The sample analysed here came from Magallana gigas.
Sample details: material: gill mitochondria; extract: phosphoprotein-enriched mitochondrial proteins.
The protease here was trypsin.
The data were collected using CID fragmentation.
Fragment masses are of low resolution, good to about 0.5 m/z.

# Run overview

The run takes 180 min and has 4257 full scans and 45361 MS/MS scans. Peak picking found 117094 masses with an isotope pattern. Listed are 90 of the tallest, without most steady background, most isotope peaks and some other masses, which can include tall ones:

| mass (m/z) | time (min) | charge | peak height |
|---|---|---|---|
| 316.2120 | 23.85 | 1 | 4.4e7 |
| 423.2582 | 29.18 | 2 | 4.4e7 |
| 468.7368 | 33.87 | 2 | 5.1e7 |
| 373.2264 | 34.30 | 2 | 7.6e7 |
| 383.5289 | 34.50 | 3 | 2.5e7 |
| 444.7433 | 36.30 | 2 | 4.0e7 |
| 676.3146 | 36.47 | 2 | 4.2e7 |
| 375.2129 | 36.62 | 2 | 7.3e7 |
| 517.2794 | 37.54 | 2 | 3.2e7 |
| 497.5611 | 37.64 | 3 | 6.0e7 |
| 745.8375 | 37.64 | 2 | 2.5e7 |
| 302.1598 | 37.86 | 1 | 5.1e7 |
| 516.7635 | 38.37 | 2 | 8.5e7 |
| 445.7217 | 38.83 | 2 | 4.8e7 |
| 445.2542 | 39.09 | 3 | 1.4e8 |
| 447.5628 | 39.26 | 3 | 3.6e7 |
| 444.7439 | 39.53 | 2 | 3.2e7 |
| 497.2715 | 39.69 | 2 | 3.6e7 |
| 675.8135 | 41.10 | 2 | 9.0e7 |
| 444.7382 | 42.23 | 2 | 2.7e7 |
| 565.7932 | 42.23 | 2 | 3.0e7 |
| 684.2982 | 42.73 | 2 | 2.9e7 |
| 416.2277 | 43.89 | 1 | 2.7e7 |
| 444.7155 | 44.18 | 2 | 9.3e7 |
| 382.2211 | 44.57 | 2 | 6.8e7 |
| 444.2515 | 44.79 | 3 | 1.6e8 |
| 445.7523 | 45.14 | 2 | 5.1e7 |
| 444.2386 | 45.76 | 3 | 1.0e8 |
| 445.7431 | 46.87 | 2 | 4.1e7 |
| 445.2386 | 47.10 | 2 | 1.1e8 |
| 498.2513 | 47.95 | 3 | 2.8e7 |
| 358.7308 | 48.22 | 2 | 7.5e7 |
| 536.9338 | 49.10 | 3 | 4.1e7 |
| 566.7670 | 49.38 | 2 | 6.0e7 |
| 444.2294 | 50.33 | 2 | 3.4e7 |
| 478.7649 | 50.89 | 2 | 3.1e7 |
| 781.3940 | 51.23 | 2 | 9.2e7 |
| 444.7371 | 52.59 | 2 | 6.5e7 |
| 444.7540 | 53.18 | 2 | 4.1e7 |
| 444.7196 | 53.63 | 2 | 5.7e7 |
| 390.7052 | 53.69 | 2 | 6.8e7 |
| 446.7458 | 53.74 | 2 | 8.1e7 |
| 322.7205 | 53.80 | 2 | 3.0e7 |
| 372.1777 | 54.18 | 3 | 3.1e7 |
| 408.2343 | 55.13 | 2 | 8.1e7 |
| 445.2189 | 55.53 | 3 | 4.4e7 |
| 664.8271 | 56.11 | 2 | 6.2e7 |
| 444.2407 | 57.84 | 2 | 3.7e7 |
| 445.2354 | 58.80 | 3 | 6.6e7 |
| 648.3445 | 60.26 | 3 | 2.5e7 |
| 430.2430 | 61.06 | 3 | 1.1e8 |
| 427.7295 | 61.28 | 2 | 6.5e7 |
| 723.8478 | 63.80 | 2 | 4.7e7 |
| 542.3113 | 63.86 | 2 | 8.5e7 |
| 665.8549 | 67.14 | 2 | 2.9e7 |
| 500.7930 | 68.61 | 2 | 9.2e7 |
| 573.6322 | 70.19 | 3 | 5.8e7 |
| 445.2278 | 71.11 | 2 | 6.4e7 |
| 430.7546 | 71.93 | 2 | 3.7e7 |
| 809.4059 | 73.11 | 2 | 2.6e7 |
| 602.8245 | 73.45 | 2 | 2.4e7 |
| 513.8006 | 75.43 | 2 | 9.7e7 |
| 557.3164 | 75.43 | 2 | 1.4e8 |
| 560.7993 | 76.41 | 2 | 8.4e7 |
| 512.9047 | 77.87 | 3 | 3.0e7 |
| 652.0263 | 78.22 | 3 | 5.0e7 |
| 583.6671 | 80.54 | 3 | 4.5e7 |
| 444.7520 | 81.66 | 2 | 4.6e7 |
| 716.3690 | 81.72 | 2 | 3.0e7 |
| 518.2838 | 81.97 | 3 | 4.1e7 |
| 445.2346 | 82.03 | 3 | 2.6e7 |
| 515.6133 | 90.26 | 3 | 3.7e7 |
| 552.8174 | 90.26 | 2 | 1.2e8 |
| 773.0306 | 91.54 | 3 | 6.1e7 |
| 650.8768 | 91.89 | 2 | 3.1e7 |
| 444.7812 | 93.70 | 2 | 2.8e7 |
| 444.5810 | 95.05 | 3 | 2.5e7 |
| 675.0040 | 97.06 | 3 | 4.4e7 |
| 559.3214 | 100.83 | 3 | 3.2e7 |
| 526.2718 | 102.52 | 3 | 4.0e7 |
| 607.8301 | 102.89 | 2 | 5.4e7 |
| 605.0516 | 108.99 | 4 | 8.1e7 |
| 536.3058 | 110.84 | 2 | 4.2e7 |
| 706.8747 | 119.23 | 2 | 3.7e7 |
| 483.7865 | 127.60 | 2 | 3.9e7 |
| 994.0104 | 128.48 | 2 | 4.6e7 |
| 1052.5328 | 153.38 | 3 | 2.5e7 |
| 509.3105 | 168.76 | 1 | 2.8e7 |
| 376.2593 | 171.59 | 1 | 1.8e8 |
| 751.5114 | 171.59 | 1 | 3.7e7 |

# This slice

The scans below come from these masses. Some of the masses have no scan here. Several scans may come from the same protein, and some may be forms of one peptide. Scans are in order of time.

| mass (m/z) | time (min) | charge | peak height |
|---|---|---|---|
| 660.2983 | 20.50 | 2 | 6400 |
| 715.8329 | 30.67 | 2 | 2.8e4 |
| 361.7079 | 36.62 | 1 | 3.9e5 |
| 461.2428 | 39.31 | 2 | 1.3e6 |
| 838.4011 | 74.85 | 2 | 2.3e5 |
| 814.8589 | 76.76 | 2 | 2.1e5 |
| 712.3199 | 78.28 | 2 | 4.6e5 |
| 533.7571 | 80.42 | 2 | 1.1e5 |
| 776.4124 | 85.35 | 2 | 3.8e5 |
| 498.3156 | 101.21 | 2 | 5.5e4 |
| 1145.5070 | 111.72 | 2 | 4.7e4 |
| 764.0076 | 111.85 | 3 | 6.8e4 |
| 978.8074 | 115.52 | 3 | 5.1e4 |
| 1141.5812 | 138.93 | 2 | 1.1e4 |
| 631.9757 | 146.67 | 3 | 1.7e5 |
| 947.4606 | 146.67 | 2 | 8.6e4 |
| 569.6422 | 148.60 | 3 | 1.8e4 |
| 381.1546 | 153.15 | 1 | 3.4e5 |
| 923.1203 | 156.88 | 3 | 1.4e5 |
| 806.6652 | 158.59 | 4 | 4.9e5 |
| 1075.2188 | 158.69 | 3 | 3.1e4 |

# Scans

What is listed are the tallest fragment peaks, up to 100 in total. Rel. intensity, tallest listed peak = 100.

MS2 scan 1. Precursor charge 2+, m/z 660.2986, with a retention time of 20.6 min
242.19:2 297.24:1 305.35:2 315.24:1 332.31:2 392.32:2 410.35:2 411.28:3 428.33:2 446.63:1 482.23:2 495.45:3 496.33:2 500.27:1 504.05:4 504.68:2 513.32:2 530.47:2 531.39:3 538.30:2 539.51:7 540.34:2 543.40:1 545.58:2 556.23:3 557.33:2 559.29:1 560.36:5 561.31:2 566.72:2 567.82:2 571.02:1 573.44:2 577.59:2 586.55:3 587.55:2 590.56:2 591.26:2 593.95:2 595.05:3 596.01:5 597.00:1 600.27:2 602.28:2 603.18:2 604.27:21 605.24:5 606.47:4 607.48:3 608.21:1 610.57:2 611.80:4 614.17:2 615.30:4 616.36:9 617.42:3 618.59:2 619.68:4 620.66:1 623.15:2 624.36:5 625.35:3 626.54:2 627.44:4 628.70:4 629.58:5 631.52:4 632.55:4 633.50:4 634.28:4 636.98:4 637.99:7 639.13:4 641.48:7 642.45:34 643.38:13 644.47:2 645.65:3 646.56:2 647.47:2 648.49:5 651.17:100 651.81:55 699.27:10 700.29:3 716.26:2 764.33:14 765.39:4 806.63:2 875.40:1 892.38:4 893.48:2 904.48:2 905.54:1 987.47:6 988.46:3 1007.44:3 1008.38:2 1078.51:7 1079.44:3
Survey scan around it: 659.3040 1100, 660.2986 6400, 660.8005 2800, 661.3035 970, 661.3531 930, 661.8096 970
Peptide candidates:
1. QIADQC(cam)PDSASK	high, 99%
Source protein: Catenin alpha-2 (CGI_10024442, K1QV87, Magallana gigas)
Peak identities: 604.27: y6+ | 764.33: y7+ | 892.38: y8+ | 1007.44: y9+ | 1078.51: y10+ | 556.23: b5+ | 716.26: b6+ | 411.28: b4-NH3+ | 699.27: b6-NH3+ | 651.17: p-H2O++ | 605.24: y6+ isotope | 700.29: b6-NH3+ isotope | 765.39: y7+ isotope | 893.48: y8+ isotope | 1008.38: y9+ isotope | 1079.44: y10+ isotope

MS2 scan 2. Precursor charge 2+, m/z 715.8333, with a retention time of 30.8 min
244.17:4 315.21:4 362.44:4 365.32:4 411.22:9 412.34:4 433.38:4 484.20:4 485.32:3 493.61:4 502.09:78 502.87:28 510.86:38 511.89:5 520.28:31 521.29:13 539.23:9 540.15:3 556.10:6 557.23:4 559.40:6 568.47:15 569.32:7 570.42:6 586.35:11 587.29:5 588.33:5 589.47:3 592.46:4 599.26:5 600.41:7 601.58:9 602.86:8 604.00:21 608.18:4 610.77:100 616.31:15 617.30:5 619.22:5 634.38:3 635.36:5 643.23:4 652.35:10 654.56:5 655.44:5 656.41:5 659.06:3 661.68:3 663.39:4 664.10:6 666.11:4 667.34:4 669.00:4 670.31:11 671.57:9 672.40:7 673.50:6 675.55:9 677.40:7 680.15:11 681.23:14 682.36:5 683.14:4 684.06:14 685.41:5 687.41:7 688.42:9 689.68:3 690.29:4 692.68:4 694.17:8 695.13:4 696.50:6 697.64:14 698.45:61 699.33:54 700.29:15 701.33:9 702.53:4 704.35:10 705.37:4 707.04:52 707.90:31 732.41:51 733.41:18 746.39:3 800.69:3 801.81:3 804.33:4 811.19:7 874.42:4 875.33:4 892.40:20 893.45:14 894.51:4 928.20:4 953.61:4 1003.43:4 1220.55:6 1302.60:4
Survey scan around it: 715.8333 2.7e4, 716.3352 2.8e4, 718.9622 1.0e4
Peptide candidates:
1. (pyro)-QIADQC(cam)PDSASKK	high, 99%
Source protein: Catenin alpha-2 (CGI_10024442, K1QV87, Magallana gigas)
Peak identities: 433.38: y4+ | 520.28: y5+ | 635.36: y6+ | 732.41: y7+ | 892.40: y8+ | 510.86: y9++ | 568.47: y10++ | 604.00: y11++ | 411.22: b4+ | 539.23: b5+ | 874.42: y8-H2O+ | 1003.43: y9-NH3+ | 1302.60: y12-NH3+ | 681.23: b6-H2O+ | 707.04: p-H2O++ | 540.15: b5+ isotope | 733.41: y7+ isotope | 893.45: y8+ isotope

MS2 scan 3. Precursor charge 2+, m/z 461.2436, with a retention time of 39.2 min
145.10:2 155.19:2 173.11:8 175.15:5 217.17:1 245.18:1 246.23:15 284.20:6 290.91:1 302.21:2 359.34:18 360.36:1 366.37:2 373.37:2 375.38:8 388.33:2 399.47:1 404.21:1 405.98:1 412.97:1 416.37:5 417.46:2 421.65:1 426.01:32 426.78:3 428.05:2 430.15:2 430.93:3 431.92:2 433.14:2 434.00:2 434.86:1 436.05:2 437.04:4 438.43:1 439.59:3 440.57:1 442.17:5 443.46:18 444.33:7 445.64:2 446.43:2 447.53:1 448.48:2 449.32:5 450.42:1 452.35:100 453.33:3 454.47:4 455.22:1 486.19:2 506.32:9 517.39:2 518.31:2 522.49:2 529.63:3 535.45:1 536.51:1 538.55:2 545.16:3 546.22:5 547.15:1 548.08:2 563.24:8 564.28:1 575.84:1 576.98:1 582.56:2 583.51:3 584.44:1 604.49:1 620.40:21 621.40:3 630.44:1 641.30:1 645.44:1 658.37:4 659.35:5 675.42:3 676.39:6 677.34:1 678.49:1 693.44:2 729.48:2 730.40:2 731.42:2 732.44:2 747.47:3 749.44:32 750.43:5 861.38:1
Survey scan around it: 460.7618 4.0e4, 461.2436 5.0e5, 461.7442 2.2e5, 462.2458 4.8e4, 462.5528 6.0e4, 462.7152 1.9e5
Peptide candidates:
1. ATENFIAR	high, 99%
Source protein: Catenin alpha-2 (CGI_10024442, K1QV87, Magallana gigas)
Peak identities: 175.15: y1+ | 246.23: y2+ | 359.34: y3+ | 506.32: y4+ | 620.40: y5+ | 749.44: y6+ | 375.38: y6++ | 426.01: y7++ | 173.11: b2+ | 416.37: b4+ | 563.24: b5+ | 676.39: b6+ | 747.47: b7+ | 284.20: b3-H2O+ | 546.22: b5-NH3+ | 658.37: b6-H2O+ | 659.35: b6-NH3+ | 729.48: b7-H2O+ | 730.40: b7-NH3+ | 145.10: a2+ | 452.35: p-H2O++ | 360.36: y3+ isotope | 417.46: b4+ isotope | 547.15: b5-NH3+ isotope | 564.28: b5+ isotope | 621.40: y5+ isotope | 677.34: b6+ isotope | 750.43: y6+ isotope

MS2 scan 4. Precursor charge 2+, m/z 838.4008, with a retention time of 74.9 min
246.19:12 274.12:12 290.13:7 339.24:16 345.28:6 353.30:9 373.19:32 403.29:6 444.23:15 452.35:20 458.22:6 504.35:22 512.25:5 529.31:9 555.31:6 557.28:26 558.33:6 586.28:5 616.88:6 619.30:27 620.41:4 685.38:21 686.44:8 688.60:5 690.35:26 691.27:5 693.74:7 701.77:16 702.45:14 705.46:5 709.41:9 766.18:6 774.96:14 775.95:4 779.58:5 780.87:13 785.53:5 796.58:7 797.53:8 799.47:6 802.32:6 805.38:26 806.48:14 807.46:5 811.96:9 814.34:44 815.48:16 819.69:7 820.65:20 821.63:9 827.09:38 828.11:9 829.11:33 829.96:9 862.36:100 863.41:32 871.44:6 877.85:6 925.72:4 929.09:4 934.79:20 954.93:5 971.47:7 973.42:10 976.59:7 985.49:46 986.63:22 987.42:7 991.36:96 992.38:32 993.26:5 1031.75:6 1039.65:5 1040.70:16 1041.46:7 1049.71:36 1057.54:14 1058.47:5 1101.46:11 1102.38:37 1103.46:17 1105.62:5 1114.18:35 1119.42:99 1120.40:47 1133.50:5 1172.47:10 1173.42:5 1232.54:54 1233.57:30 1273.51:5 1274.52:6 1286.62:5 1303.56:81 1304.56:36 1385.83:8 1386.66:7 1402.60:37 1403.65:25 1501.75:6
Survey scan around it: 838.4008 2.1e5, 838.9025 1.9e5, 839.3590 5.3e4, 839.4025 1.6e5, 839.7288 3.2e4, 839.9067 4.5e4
Peptide candidates:
1. C(pam)VVALQEGDADTLDR	medium, 70%
2. another sequence or form	very low, 30%
Source protein: Catenin alpha-2 (CGI_10024442, K1QV87, Magallana gigas), if the peptide is right
Peak identities: 290.13: y2+ | 504.35: y4+ | 619.30: y5+ | 690.35: y6+ | 805.38: y7+ | 862.36: y8+ | 991.36: y9+ | 1119.42: y10+ | 1232.54: y11+ | 616.88: y11++ | 1303.56: y12+ | 1402.60: y13+ | 701.77: y13++ | 274.12: b2+ | 373.19: b3+ | 444.23: b4+ | 557.28: b5+ | 685.38: b6+ | 814.34: b7+ | 871.44: b8+ | 1057.54: b10+ | 1172.47: b11+ | 1273.51: b12+ | 1386.66: b13+ | 973.42: y9-H2O+ | 1101.46: y10-H2O+ | 1286.62: y12-NH3+ | 246.19: a2+ | 345.28: a3+ | 529.31: a5+ | 829.11: p-H2O++ | 558.33: b5+ isotope | 620.41: y5+ isotope | 686.44: b6+ isotope | 691.27: y6+ isotope | 806.48: y7+ isotope | 815.48: b7+ isotope | 863.41: y8+ isotope | 992.38: y9+ isotope | 1058.47: b10+ isotope | 1120.40: y10+ isotope | 1173.42: b11+ isotope | 1233.57: y11+ isotope | 1304.56: y12+ isotope | 1403.65: y13+ isotope

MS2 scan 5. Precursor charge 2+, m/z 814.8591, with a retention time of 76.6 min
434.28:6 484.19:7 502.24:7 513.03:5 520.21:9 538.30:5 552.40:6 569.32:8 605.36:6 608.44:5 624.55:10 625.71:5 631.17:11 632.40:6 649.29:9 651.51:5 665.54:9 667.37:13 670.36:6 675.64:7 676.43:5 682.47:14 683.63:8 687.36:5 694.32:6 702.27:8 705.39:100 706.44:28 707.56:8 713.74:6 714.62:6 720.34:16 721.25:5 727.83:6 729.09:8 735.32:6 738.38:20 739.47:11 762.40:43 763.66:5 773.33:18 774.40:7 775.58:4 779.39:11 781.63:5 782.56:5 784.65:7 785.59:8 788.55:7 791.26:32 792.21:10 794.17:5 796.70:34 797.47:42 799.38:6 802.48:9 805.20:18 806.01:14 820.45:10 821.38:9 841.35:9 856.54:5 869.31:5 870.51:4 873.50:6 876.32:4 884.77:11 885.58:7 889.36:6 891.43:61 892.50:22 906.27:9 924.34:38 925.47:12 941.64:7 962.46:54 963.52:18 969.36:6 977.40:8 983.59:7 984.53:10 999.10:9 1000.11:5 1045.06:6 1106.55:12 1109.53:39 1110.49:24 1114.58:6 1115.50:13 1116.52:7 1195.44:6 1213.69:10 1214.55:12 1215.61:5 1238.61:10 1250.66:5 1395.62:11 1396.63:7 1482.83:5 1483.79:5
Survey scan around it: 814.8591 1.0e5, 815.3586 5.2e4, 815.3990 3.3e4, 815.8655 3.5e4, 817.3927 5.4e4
Peptide candidates:
1. DSSTEFAADPC(pam)SLSK	fairly high, 90%
Source protein: Catenin alpha-2 (CGI_10024442, K1QV87, Magallana gigas)
Peak identities: 434.28: y4+ | 608.44: y5+ | 705.39: y6+ | 820.45: y7+ | 891.43: y8+ | 962.46: y9+ | 1109.53: y10+ | 1238.61: y11+ | 670.36: y12++ | 520.21: b5+ | 667.37: b6+ | 738.38: b7+ | 924.34: b9+ | 1195.44: b11+ | 1395.62: b13+ | 687.36: y6-H2O+ | 873.50: y8-H2O+ | 502.24: b5-H2O+ | 649.29: b6-H2O+ | 720.34: b7-H2O+ | 791.26: b8-H2O+ | 906.27: b9-H2O+ | 706.44: y6+ isotope | 721.25: b7-H2O+ isotope | 739.47: b7+ isotope | 792.21: b8-H2O+ isotope | 892.50: y8+ isotope | 925.47: b9+ isotope | 963.52: y9+ isotope | 1110.49: y10+ isotope | 1396.63: b13+ isotope

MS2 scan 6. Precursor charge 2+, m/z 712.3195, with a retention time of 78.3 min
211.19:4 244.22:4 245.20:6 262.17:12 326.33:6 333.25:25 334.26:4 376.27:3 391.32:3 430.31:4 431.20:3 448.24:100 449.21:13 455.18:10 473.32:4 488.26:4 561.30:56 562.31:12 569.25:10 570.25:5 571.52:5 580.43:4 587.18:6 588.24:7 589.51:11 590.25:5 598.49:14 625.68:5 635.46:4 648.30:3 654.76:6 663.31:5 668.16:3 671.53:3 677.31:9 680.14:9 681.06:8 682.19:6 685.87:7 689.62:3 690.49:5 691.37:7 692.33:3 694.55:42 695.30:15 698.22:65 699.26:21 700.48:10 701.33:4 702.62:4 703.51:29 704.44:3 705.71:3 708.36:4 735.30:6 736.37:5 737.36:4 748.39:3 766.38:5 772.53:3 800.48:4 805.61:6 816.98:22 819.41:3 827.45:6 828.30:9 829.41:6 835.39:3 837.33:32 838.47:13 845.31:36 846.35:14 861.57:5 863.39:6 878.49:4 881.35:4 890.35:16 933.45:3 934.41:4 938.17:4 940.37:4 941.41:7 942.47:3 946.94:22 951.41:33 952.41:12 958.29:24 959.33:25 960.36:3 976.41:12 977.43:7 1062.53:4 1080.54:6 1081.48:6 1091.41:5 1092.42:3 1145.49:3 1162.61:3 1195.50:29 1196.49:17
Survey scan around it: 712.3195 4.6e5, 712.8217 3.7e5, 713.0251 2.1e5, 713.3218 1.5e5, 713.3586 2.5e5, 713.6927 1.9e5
Peptide candidates:
1. EVDENEFIDASR	high, 99%
Source protein: Catenin alpha-2 (CGI_10024442, K1QV87, Magallana gigas)
Peak identities: 262.17: y2+ | 333.25: y3+ | 448.24: y4+ | 561.30: y5+ | 708.36: y6+ | 837.33: y7+ | 951.41: y8+ | 1080.54: y9+ | 1195.50: y10+ | 598.49: y10++ | 473.32: b4+ | 587.18: b5+ | 863.39: b7+ | 976.41: b8+ | 1091.41: b9+ | 1162.61: b10+ | 244.22: y2-H2O+ | 245.20: y2-NH3+ | 691.37: y6-NH3+ | 819.41: y7-H2O+ | 933.45: y8-H2O+ | 934.41: y8-NH3+ | 1062.53: y9-H2O+ | 211.19: b2-H2O+ | 455.18: b4-H2O+ | 569.25: b5-H2O+ | 698.22: b6-H2O+ | 845.31: b7-H2O+ | 959.33: b8-NH3+ | 1145.49: b10-NH3+ | 835.39: a7+ | 703.51: p-H2O++ | 449.21: y4+ isotope | 562.31: y5+ isotope | 692.33: y6-NH3+ isotope | 838.47: y7+ isotope | 952.41: y8+ isotope | 960.36: b8-NH3+ isotope | 977.43: b8+ isotope | 1092.42: b9+ isotope | 1196.49: y10+ isotope

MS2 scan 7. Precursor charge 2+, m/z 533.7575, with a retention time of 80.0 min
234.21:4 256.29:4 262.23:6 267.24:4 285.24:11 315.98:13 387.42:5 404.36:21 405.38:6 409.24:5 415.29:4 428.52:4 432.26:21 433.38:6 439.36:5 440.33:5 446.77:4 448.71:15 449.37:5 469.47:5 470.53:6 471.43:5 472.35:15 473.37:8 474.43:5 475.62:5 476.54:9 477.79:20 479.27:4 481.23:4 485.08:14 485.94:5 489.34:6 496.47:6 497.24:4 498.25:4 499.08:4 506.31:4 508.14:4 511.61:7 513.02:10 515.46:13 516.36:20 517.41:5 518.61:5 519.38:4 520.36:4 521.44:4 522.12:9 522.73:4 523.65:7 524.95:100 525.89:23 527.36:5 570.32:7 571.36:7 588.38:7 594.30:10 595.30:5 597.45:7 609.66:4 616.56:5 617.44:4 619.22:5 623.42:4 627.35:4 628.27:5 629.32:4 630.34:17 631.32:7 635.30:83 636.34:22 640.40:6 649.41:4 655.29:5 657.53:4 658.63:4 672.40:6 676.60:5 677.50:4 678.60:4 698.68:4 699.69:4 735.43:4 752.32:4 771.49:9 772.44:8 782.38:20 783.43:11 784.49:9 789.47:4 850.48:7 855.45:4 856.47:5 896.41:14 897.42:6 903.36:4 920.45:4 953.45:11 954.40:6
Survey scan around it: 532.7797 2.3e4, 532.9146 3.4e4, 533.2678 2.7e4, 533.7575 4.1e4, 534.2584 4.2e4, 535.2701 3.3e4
Peptide candidates:
1. LGNFPEMMK	fairly high, 90%
Source protein: COP9 signalosome complex subunit 2 (A0A8W8HM86, Magallana gigas)
Peak identities: 409.24: y3+ | 635.30: y5+ | 782.38: y6+ | 896.41: y7+ | 448.71: y7++ | 953.45: y8+ | 285.24: b3+ | 432.26: b4+ | 789.47: b7+ | 920.45: b8+ | 267.24: b3-H2O+ | 640.40: b6-H2O+ | 903.36: b8-NH3+ | 630.34: a6+ | 524.95: p-H2O++ | 433.38: b4+ isotope | 636.34: y5+ isotope | 783.43: y6+ isotope | 897.42: y7+ isotope | 954.40: y8+ isotope

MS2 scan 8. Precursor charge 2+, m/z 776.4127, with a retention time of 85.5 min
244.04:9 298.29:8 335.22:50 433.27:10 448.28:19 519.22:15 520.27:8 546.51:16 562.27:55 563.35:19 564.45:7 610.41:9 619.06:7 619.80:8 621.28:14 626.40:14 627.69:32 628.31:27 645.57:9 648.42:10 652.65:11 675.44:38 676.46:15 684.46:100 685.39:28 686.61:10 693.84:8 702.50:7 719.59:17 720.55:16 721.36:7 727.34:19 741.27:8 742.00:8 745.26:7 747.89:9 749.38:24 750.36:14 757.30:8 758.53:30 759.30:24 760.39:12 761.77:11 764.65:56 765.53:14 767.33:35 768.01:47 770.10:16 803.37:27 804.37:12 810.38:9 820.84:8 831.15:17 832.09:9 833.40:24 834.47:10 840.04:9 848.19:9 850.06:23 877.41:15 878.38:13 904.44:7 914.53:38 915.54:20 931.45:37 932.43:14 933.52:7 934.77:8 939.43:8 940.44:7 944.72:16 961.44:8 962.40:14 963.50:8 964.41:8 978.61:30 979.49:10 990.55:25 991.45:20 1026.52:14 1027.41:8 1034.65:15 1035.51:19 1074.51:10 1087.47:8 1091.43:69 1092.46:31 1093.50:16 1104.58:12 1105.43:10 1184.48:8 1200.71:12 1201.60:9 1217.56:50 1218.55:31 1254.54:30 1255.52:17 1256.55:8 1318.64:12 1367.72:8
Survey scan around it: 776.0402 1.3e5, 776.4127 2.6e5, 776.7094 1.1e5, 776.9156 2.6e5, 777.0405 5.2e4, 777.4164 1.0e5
Peptide candidates:
1. IALYC(cam)QQLNITSK	high, 99%
Source protein: Catenin alpha-2 (CGI_10024442, K1QV87, Magallana gigas)
Peak identities: 335.22: y3+ | 448.28: y4+ | 562.27: y5+ | 675.44: y6+ | 803.37: y7+ | 931.45: y8+ | 1091.43: y9+ | 546.51: y9++ | 1254.54: y10+ | 627.69: y10++ | 1367.72: y11+ | 684.46: y11++ | 298.29: b3+ | 621.28: b5+ | 749.38: b6+ | 877.41: b7+ | 990.55: b8+ | 1104.58: b9+ | 1217.56: b10+ | 1318.64: b11+ | 1074.51: y9-NH3+ | 1087.47: b9-NH3+ | 433.27: a4+ | 767.33: p-H2O++ | 563.35: y5+ isotope | 676.46: y6+ isotope | 750.36: b6+ isotope | 804.37: y7+ isotope | 932.43: y8+ isotope | 991.45: b8+ isotope | 1092.46: y9+ isotope | 1105.43: b9+ isotope | 1218.55: b10+ isotope | 1255.52: y10+ isotope

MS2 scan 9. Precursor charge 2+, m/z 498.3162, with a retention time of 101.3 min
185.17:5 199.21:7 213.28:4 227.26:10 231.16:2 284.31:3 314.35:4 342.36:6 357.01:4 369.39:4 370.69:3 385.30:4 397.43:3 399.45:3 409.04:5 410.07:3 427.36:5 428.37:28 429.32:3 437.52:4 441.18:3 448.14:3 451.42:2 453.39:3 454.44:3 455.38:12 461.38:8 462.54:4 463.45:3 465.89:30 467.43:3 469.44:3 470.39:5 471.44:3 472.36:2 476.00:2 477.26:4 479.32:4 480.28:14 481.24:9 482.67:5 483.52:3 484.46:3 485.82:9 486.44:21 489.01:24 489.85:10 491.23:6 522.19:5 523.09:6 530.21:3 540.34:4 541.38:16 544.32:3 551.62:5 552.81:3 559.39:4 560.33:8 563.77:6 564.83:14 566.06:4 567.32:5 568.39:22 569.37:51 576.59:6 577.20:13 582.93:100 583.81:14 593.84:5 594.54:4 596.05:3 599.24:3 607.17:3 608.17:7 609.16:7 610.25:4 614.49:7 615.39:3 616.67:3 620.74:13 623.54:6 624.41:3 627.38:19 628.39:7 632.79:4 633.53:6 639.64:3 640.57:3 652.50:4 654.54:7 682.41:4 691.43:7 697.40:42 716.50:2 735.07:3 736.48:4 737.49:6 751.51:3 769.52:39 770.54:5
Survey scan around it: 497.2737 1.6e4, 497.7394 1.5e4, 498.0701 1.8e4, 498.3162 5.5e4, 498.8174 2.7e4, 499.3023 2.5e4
Peptide candidates:
1. LIDILPVGR	high, 98%
Source protein: 2,4-dienoyl-CoA reductase, mitochondrial (A0A8W8K5N2, Magallana gigas)
Peak identities: 428.37: y4+ | 541.38: y5+ | 654.54: y6+ | 769.52: y7+ | 227.26: b2+ | 342.36: b3+ | 455.38: b4+ | 568.39: b5+ | 751.51: y7-H2O+ | 199.21: a2+ | 429.32: y4+ isotope | 770.54: y7+ isotope

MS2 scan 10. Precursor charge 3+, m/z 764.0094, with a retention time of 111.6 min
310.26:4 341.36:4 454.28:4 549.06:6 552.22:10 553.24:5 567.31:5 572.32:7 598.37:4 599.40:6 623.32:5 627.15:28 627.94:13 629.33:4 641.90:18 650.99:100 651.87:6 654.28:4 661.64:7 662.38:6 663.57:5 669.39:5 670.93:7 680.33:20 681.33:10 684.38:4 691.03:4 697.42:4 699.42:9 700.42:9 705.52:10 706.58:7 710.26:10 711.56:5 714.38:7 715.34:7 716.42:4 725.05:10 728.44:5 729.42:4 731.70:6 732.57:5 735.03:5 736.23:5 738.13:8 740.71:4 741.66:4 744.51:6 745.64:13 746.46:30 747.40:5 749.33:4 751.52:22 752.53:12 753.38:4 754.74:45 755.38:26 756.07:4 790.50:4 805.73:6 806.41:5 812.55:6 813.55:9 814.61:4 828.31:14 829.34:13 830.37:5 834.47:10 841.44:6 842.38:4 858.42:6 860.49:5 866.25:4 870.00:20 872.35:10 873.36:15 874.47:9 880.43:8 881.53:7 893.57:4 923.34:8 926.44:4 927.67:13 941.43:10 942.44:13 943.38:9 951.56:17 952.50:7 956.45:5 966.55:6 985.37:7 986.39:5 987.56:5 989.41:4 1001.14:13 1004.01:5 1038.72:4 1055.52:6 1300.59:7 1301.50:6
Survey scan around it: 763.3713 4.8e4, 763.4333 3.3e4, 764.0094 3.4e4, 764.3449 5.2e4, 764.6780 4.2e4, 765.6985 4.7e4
Peptide candidates:
1. VC(cam)NVVTAEMENYEAGAYVDR	fairly high, 90%
Source protein: Catenin alpha-2 (CGI_10024442, K1QV87, Magallana gigas)
Peak identities: 552.22: y4+ | 623.32: y5+ | 680.33: y6+ | 751.52: y7+ | 880.43: y8+ | 572.32: b5+ | 873.36: b8+ | 834.47: b15++ | 870.00: b16++ | 951.56: b17++ | 1001.14: b18++ | 700.42: y12-H2O++ | 942.44: b17-H2O++ | 681.33: y6+ isotope | 752.53: y7+ isotope | 874.47: b8+ isotope

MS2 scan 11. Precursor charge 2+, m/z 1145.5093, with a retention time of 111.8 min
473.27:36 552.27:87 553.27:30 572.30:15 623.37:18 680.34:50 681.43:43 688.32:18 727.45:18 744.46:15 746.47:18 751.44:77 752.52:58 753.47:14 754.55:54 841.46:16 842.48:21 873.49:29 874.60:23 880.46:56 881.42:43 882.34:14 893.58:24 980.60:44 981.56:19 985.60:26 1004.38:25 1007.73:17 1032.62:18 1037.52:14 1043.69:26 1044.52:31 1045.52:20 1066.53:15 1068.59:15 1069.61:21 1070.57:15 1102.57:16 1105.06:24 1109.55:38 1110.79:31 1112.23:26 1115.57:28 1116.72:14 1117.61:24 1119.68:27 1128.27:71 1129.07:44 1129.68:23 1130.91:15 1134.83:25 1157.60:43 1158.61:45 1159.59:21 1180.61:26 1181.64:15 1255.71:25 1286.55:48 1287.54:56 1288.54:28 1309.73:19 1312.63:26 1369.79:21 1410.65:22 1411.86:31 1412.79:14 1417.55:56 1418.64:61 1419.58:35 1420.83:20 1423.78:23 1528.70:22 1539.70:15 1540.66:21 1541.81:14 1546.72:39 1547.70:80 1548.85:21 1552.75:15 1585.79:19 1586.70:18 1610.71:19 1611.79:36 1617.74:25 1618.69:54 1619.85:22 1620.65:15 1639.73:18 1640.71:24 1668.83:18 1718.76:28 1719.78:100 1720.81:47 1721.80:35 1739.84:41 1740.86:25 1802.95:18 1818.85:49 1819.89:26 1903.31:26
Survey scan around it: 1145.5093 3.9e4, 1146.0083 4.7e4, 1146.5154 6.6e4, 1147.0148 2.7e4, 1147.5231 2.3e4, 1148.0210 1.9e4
Same neutral mass as scan 10, at another charge and at about the same time. Shared peaks include scan 10's b5+, b8+, y4+, y5+, y6+, y7+ and y8+.
Peptide candidates:
1. VC(cam)NVVTAEMENYEAGAYVDR	high, 99%
Source protein: Catenin alpha-2 (CGI_10024442, K1QV87, Magallana gigas)
Peak identities: 552.27: y4+ | 623.37: y5+ | 680.34: y6+ | 751.44: y7+ | 880.46: y8+ | 1157.60: y10+ | 1286.55: y11+ | 1417.55: y12+ | 1546.72: y13+ | 1617.74: y14+ | 1718.76: y15+ | 473.27: b4+ | 572.30: b5+ | 744.46: b7+ | 873.49: b8+ | 1004.38: b9+ | 1410.65: b12+ | 1539.70: b13+ | 1610.71: b14+ | 1528.70: y13-H2O+ | 727.45: b7-NH3+ | 1115.57: b10-H2O+ | 1639.73: a15+ | 553.27: y4+ isotope | 1116.72: b10-H2O+ isotope | 1418.64: y12+ isotope

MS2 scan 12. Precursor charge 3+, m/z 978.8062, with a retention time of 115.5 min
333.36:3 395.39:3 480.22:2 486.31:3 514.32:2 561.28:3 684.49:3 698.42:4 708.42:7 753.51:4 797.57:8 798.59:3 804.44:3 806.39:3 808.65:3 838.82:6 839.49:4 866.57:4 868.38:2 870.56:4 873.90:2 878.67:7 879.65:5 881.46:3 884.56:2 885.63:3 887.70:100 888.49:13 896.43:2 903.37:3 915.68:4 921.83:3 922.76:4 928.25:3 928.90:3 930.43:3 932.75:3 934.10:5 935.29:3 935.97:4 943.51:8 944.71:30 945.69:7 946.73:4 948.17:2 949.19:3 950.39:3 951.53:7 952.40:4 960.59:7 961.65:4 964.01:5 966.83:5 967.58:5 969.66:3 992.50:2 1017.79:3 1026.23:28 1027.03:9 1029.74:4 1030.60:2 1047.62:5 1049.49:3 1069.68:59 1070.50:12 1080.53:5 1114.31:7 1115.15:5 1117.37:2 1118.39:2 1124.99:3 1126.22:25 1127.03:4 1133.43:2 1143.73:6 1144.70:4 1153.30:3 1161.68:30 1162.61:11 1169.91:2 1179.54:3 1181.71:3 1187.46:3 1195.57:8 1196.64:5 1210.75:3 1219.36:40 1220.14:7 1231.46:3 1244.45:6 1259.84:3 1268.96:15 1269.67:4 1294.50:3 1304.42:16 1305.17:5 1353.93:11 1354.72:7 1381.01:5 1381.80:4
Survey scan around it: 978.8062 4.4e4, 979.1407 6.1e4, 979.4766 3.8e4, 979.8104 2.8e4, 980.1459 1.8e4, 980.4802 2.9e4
Relative to scan 6, this peptide measures about 1510.77 Da heavier. The peaks in common include scan 6's y5+, y6+, y8+, y9+ and y10+. Moved by the same mass, divided by the ion's charge: scan 6's y10++ to 1353.93 (y24++ here).
Peptide candidates:
1. VEVAVDALSYNPPREVDENEFIDASR	high, 99%
Source protein: Catenin alpha-2 (CGI_10024442, K1QV87, Magallana gigas)
Peak identities: 561.28: y5+ | 708.42: y6+ | 951.53: y8+ | 1080.53: y9+ | 1195.57: y10+ | 887.70: y15++ | 944.71: y16++ | 1026.23: y17++ | 1069.68: y18++ | 1126.22: y19++ | 1219.36: y21++ | 1268.96: y22++ | 1304.42: y23++ | 1353.93: y24++ | 684.49: b7+ | 797.57: b8+ | 884.56: b9+ | 1047.62: b10+ | 1161.68: b11+ | 992.50: b18++ | 866.57: b9-H2O+ | 798.59: b8+ isotope | 952.40: y8+ isotope | 1162.61: b11+ isotope | 1196.64: y10+ isotope

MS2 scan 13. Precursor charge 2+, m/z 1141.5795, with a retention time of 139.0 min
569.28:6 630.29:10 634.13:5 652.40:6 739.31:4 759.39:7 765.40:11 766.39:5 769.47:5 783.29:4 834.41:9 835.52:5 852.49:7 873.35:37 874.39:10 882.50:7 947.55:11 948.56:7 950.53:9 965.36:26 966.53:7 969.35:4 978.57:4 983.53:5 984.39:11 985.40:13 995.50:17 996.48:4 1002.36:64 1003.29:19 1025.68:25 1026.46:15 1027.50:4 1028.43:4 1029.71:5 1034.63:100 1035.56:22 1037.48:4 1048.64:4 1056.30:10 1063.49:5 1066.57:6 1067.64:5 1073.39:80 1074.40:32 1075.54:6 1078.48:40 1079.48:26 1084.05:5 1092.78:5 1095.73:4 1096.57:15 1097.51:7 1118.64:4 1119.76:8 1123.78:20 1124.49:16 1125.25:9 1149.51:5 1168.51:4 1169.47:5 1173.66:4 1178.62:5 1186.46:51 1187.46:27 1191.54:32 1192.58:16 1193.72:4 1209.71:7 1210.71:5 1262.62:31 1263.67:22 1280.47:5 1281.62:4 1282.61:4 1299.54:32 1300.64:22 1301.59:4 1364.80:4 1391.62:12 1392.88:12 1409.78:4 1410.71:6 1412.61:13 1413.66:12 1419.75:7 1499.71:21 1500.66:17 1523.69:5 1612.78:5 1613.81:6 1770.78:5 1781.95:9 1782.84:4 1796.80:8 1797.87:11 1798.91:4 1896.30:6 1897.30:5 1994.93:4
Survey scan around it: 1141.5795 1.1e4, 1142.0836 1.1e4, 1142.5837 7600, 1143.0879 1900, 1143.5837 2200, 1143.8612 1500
Peptide candidates:
1. TIPEASALSLILAENEENDPR	high, 99%
Source protein: PAN2-PAN3 deadenylation complex catalytic subunit PAN2 (PAN2, K1PF10, Magallana gigas)
Peak identities: 630.29: y5+ | 759.39: y6+ | 873.35: y7+ | 1002.36: y8+ | 1073.39: y9+ | 1186.46: y10+ | 1299.54: y11+ | 1412.61: y12+ | 1499.71: y13+ | 1612.78: y14+ | 1770.78: y16+ | 1034.63: y19++ | 783.29: b8+ | 983.53: b10+ | 1096.57: b11+ | 1209.71: b12+ | 1409.78: b14+ | 1523.69: b15+ | 1781.95: b17+ | 984.39: y8-H2O+ | 985.40: y8-NH3+ | 1056.30: y9-NH3+ | 1168.51: y10-H2O+ | 1169.47: y10-NH3+ | 1282.61: y11-NH3+ | 1025.68: y19-H2O++ | 652.40: b7-H2O+ | 765.40: b8-H2O+ | 852.49: b9-H2O+ | 1078.48: b11-H2O+ | 1262.62: b13-H2O+ | 874.39: y7+ isotope | 1003.29: y8+ isotope | 1074.40: y9+ isotope | 1079.48: b11-H2O+ isotope | 1097.51: b11+ isotope | 1187.46: y10+ isotope | 1210.71: b12+ isotope | 1263.67: b13-H2O+ isotope | 1300.64: y11+ isotope | 1413.66: y12+ isotope | 1500.66: y13+ isotope | 1613.81: y14+ isotope | 1782.84: b17+ isotope

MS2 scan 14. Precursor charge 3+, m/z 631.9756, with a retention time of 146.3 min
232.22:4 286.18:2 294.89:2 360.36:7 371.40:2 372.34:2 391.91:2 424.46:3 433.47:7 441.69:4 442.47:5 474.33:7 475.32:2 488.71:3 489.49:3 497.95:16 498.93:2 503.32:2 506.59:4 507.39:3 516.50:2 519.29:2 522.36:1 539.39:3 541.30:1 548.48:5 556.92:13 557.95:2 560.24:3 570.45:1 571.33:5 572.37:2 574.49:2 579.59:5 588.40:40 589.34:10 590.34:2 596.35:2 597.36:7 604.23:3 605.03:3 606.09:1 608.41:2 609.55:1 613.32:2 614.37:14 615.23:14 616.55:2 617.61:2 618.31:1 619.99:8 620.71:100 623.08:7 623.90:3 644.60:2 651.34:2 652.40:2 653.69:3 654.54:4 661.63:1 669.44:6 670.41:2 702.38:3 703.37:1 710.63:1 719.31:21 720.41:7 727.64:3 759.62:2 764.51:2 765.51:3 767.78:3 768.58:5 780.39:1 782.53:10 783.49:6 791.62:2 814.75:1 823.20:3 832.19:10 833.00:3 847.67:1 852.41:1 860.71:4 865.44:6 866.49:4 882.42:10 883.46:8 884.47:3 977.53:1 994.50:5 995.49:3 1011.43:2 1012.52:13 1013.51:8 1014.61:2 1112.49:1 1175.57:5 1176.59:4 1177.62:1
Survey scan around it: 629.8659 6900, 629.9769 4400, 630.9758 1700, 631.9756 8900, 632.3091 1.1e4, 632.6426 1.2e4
Peptide candidates:
1. QALQDLLTEYMNNQGR	high, 99%
Source protein: Catenin alpha-2 (CGI_10024442, K1QV87, Magallana gigas)
Peak identities: 232.22: y2+ | 474.33: y4+ | 588.40: y5+ | 719.31: y6+ | 882.42: y7+ | 556.92: y9++ | 613.32: y10++ | 669.44: b6+ | 782.53: b7+ | 1012.52: b9+ | 1175.57: b10+ | 832.19: b14++ | 571.33: y5-NH3+ | 765.51: b7-NH3+ | 497.95: b9-H2O++ or y8-NH3++ | 475.32: y4+ isotope | 572.37: y5-NH3+ isotope | 589.34: y5+ isotope | 670.41: b6+ isotope | 720.41: y6+ isotope | 783.49: b7+ isotope | 1013.51: b9+ isotope | 1176.59: b10+ isotope

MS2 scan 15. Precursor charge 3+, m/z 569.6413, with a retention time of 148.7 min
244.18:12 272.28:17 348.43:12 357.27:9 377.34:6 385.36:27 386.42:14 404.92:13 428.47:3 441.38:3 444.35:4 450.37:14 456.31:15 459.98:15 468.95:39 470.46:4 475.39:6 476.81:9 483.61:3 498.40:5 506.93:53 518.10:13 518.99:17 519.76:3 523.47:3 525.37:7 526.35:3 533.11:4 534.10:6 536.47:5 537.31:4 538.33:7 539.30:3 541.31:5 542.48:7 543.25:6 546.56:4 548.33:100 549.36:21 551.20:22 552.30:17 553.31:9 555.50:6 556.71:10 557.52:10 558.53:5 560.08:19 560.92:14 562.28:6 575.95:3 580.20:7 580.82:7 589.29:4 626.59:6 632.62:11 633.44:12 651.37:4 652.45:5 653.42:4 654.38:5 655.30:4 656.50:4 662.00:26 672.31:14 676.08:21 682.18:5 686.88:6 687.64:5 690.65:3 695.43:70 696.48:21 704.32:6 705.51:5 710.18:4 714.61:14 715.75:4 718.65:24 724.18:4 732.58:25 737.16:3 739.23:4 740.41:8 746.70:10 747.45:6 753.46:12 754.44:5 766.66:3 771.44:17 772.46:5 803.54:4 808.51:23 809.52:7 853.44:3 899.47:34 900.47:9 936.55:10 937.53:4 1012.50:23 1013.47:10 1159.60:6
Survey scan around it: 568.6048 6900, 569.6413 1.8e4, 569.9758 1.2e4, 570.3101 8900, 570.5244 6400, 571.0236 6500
Peptide candidates:
1. DQIVDTVQLFYIPR	high, 99%
Source protein: PAN2-PAN3 deadenylation complex catalytic subunit PAN2 (PAN2, K1PF10, Magallana gigas)
Peak identities: 272.28: y2+ | 385.36: y3+ | 548.33: y4+ | 695.43: y5+ | 348.43: y5++ | 808.51: y6+ | 404.92: y6++ | 936.55: y7+ | 468.95: y7++ | 676.08: y11++ | 732.58: y12++ | 244.18: b2+ | 357.27: b3+ | 456.31: b4+ | 672.31: b6+ | 771.44: b7+ | 899.47: b8+ | 450.37: b8++ | 1012.50: b9+ | 506.93: b9++ | 1159.60: b10+ | 662.00: b11++ | 718.65: b12++ | 654.38: b6-H2O+ | 753.46: b7-H2O+ | 549.36: y4+ isotope | 696.48: y5+ isotope | 772.46: b7+ isotope | 809.52: y6+ isotope | 900.47: b8+ isotope | 937.53: y7+ isotope | 1013.47: b9+ isotope

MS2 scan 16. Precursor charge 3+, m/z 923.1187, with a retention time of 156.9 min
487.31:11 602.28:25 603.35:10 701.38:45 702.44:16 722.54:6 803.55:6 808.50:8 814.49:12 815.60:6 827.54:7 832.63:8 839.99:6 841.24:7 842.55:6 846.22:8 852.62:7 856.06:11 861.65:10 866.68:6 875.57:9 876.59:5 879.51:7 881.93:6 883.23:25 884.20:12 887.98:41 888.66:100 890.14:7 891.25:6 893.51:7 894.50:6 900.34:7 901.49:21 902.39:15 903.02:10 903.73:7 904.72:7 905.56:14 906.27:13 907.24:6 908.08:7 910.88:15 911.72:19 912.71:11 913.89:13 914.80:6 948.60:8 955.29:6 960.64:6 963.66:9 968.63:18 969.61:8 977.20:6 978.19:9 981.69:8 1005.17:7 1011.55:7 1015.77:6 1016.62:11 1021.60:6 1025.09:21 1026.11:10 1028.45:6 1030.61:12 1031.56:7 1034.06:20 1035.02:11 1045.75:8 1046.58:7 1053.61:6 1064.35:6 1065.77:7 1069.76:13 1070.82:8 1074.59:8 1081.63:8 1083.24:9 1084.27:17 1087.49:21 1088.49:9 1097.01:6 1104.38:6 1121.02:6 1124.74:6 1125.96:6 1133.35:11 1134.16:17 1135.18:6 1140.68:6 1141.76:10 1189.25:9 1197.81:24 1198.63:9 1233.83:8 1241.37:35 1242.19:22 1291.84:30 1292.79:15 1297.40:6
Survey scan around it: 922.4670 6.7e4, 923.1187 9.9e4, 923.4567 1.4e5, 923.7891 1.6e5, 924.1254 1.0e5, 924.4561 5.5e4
Peptide candidates:
1. NATSQQELMSSFKDLGESLVDLAQR	fairly high, 90%
Source protein: Catenin alpha-2 (CGI_10024442, K1QV87, Magallana gigas)
Peak identities: 487.31: y4+ | 602.28: y5+ | 701.38: y6+ | 814.49: y7+ | 901.49: y8+ | 1030.61: y9+ | 1087.49: y10+ | 722.54: y13++ | 883.23: y16++ | 948.60: y17++ | 1005.17: y18++ | 1069.76: y19++ | 1241.37: y22++ | 1291.84: y23++ | 1034.06: b19++ | 968.63: b18-H2O++ | 1025.09: b19-H2O++ | 1197.81: y21++ or b22++ | 603.35: y5+ isotope | 702.44: y6+ isotope | 815.60: y7+ isotope | 902.39: y8+ isotope | 1031.56: y9+ isotope | 1088.49: y10+ isotope

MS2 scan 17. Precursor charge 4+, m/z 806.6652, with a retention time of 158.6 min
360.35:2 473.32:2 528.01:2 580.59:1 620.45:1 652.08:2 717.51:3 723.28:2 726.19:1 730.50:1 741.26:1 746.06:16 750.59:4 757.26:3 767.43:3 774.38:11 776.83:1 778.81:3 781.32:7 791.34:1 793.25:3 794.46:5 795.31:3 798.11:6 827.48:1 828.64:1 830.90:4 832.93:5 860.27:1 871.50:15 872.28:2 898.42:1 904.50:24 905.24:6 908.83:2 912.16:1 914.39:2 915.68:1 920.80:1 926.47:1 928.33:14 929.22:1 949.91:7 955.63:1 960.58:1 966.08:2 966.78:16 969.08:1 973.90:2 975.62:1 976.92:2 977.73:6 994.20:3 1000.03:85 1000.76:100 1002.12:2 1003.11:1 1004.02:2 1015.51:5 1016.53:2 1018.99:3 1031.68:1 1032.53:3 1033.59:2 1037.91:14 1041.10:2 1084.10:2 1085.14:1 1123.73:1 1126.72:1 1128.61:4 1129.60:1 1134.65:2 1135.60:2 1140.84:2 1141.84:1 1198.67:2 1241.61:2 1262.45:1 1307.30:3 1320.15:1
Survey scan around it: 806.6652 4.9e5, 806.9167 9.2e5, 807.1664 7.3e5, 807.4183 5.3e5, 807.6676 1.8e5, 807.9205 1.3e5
Peptide candidates:
1. ILTDAVDDITTIHDFLAVSESHILEDVNK	high, 98%
Source protein: Catenin alpha-2 (CGI_10024442, K1QV87, Magallana gigas)
Peak identities: 717.51: y6+ | 976.92: y17++ | 723.28: y19+++ | 1134.65: y20++ | 832.93: y22+++ | 871.50: y23+++ | 904.50: y24+++ | 1000.03: y27+++ | 1037.91: y28+++

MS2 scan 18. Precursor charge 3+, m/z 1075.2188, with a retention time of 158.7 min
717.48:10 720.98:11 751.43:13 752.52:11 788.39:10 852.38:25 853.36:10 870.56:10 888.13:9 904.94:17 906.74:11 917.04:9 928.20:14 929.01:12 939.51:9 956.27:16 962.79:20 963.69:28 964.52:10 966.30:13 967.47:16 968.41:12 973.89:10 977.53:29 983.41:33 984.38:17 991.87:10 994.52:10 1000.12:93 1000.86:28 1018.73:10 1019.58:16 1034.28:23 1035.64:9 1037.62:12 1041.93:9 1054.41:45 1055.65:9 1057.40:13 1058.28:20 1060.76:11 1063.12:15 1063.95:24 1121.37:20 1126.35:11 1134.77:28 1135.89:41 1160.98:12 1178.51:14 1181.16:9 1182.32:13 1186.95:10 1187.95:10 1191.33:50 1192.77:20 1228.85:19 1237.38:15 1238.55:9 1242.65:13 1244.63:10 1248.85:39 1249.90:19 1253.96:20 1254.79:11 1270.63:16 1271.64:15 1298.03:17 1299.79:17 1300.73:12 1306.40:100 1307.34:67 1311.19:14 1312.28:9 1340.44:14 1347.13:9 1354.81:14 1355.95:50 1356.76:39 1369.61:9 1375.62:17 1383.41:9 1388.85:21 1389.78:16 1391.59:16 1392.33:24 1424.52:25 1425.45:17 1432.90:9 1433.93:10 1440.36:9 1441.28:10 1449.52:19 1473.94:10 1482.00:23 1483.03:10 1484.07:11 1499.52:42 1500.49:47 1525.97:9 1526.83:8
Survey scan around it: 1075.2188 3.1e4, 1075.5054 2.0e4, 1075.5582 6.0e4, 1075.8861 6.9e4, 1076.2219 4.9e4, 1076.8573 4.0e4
The same neutral mass as scan 17, at another charge and at about the same time. Recurring here: scan 17's y6+, y20++ and y27+++.
Peptide candidates:
1. ILTDAVDDITTIHDFLAVSESHILEDVNK	high, 99%
Source protein: Catenin alpha-2 (CGI_10024442, K1QV87, Magallana gigas)
Peak identities: 717.48: y6+ | 967.47: y8+ | 1054.41: y9+ | 1270.63: y11+ | 1369.61: y12+ | 1134.77: y20++ | 1191.33: y21++ | 1248.85: y22++ | 1306.40: y23++ | 1355.95: y24++ | 1499.52: y27++ | 1000.12: y27+++ | 1057.40: b10+ | 1432.90: b26++ | 928.20: b17++ or y25+++ | 968.41: y8+ isotope

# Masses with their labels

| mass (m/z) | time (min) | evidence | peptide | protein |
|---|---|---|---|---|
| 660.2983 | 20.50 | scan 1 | QIADQC(cam)PDSASK | Catenin alpha-2 (K1QV87) |
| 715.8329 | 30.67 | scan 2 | (pyro)-QIADQC(cam)PDSASKK | Catenin alpha-2 (K1QV87) |
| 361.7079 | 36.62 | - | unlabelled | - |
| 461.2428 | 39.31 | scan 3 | ATENFIAR | Catenin alpha-2 (K1QV87) |
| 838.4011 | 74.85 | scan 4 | C(pam)VVALQEGDADTLDR (uncertain) | Catenin alpha-2 (K1QV87), if the peptide is right |
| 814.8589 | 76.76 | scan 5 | DSSTEFAADPC(pam)SLSK | Catenin alpha-2 (K1QV87) |
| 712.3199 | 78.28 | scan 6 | EVDENEFIDASR | Catenin alpha-2 (K1QV87) |
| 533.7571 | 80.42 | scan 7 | LGNFPEMMK | COP9 signalosome complex subunit 2 (A0A8W8HM86) |
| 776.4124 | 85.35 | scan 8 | IALYC(cam)QQLNITSK | Catenin alpha-2 (K1QV87) |
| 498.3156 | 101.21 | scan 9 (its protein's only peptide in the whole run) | LIDILPVGR | 2,4-dienoyl-CoA reductase, mitochondrial (A0A8W8K5N2) (rests on one peptide) |
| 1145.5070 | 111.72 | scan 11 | VC(cam)NVVTAEMENYEAGAYVDR | Catenin alpha-2 (K1QV87) |
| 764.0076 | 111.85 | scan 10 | VC(cam)NVVTAEMENYEAGAYVDR | Catenin alpha-2 (K1QV87) |
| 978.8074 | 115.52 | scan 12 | VEVAVDALSYNPPREVDENEFIDASR | Catenin alpha-2 (K1QV87) |
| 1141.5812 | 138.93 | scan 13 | TIPEASALSLILAENEENDPR | PAN2 |
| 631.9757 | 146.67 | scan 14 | QALQDLLTEYMNNQGR | Catenin alpha-2 (K1QV87) |
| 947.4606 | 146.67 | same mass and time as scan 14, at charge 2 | QALQDLLTEYMNNQGR | Catenin alpha-2 (K1QV87) |
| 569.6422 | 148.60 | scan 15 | DQIVDTVQLFYIPR | PAN2 |
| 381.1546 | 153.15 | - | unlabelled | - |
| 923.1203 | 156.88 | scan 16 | NATSQQELMSSFKDLGESLVDLAQR | Catenin alpha-2 (K1QV87) |
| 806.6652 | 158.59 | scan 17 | ILTDAVDDITTIHDFLAVSESHILEDVNK | Catenin alpha-2 (K1QV87) |
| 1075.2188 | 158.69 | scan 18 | ILTDAVDDITTIHDFLAVSESHILEDVNK | Catenin alpha-2 (K1QV87) |

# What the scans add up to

- Scans 1, 2, 3, 5, 6, 8, 10, 11, 12, 14, 16, 17 and 18: 11 peptides of Catenin alpha-2 (CGI_10024442, K1QV87, Magallana gigas). These scans cover residues 68-75, 106-120, 166-190, 340-355, 495-523, 550-569, 589-614, 758-770 and 779-791 of its 945 residues. Scan 4 may belong here too.
- Scans 13 and 15: 2 peptides of PAN2-PAN3 deadenylation complex catalytic subunit PAN2 (PAN2, K1PF10, Magallana gigas). These scans cover residues 627-647 and 1257-1270 of its 1358 residues.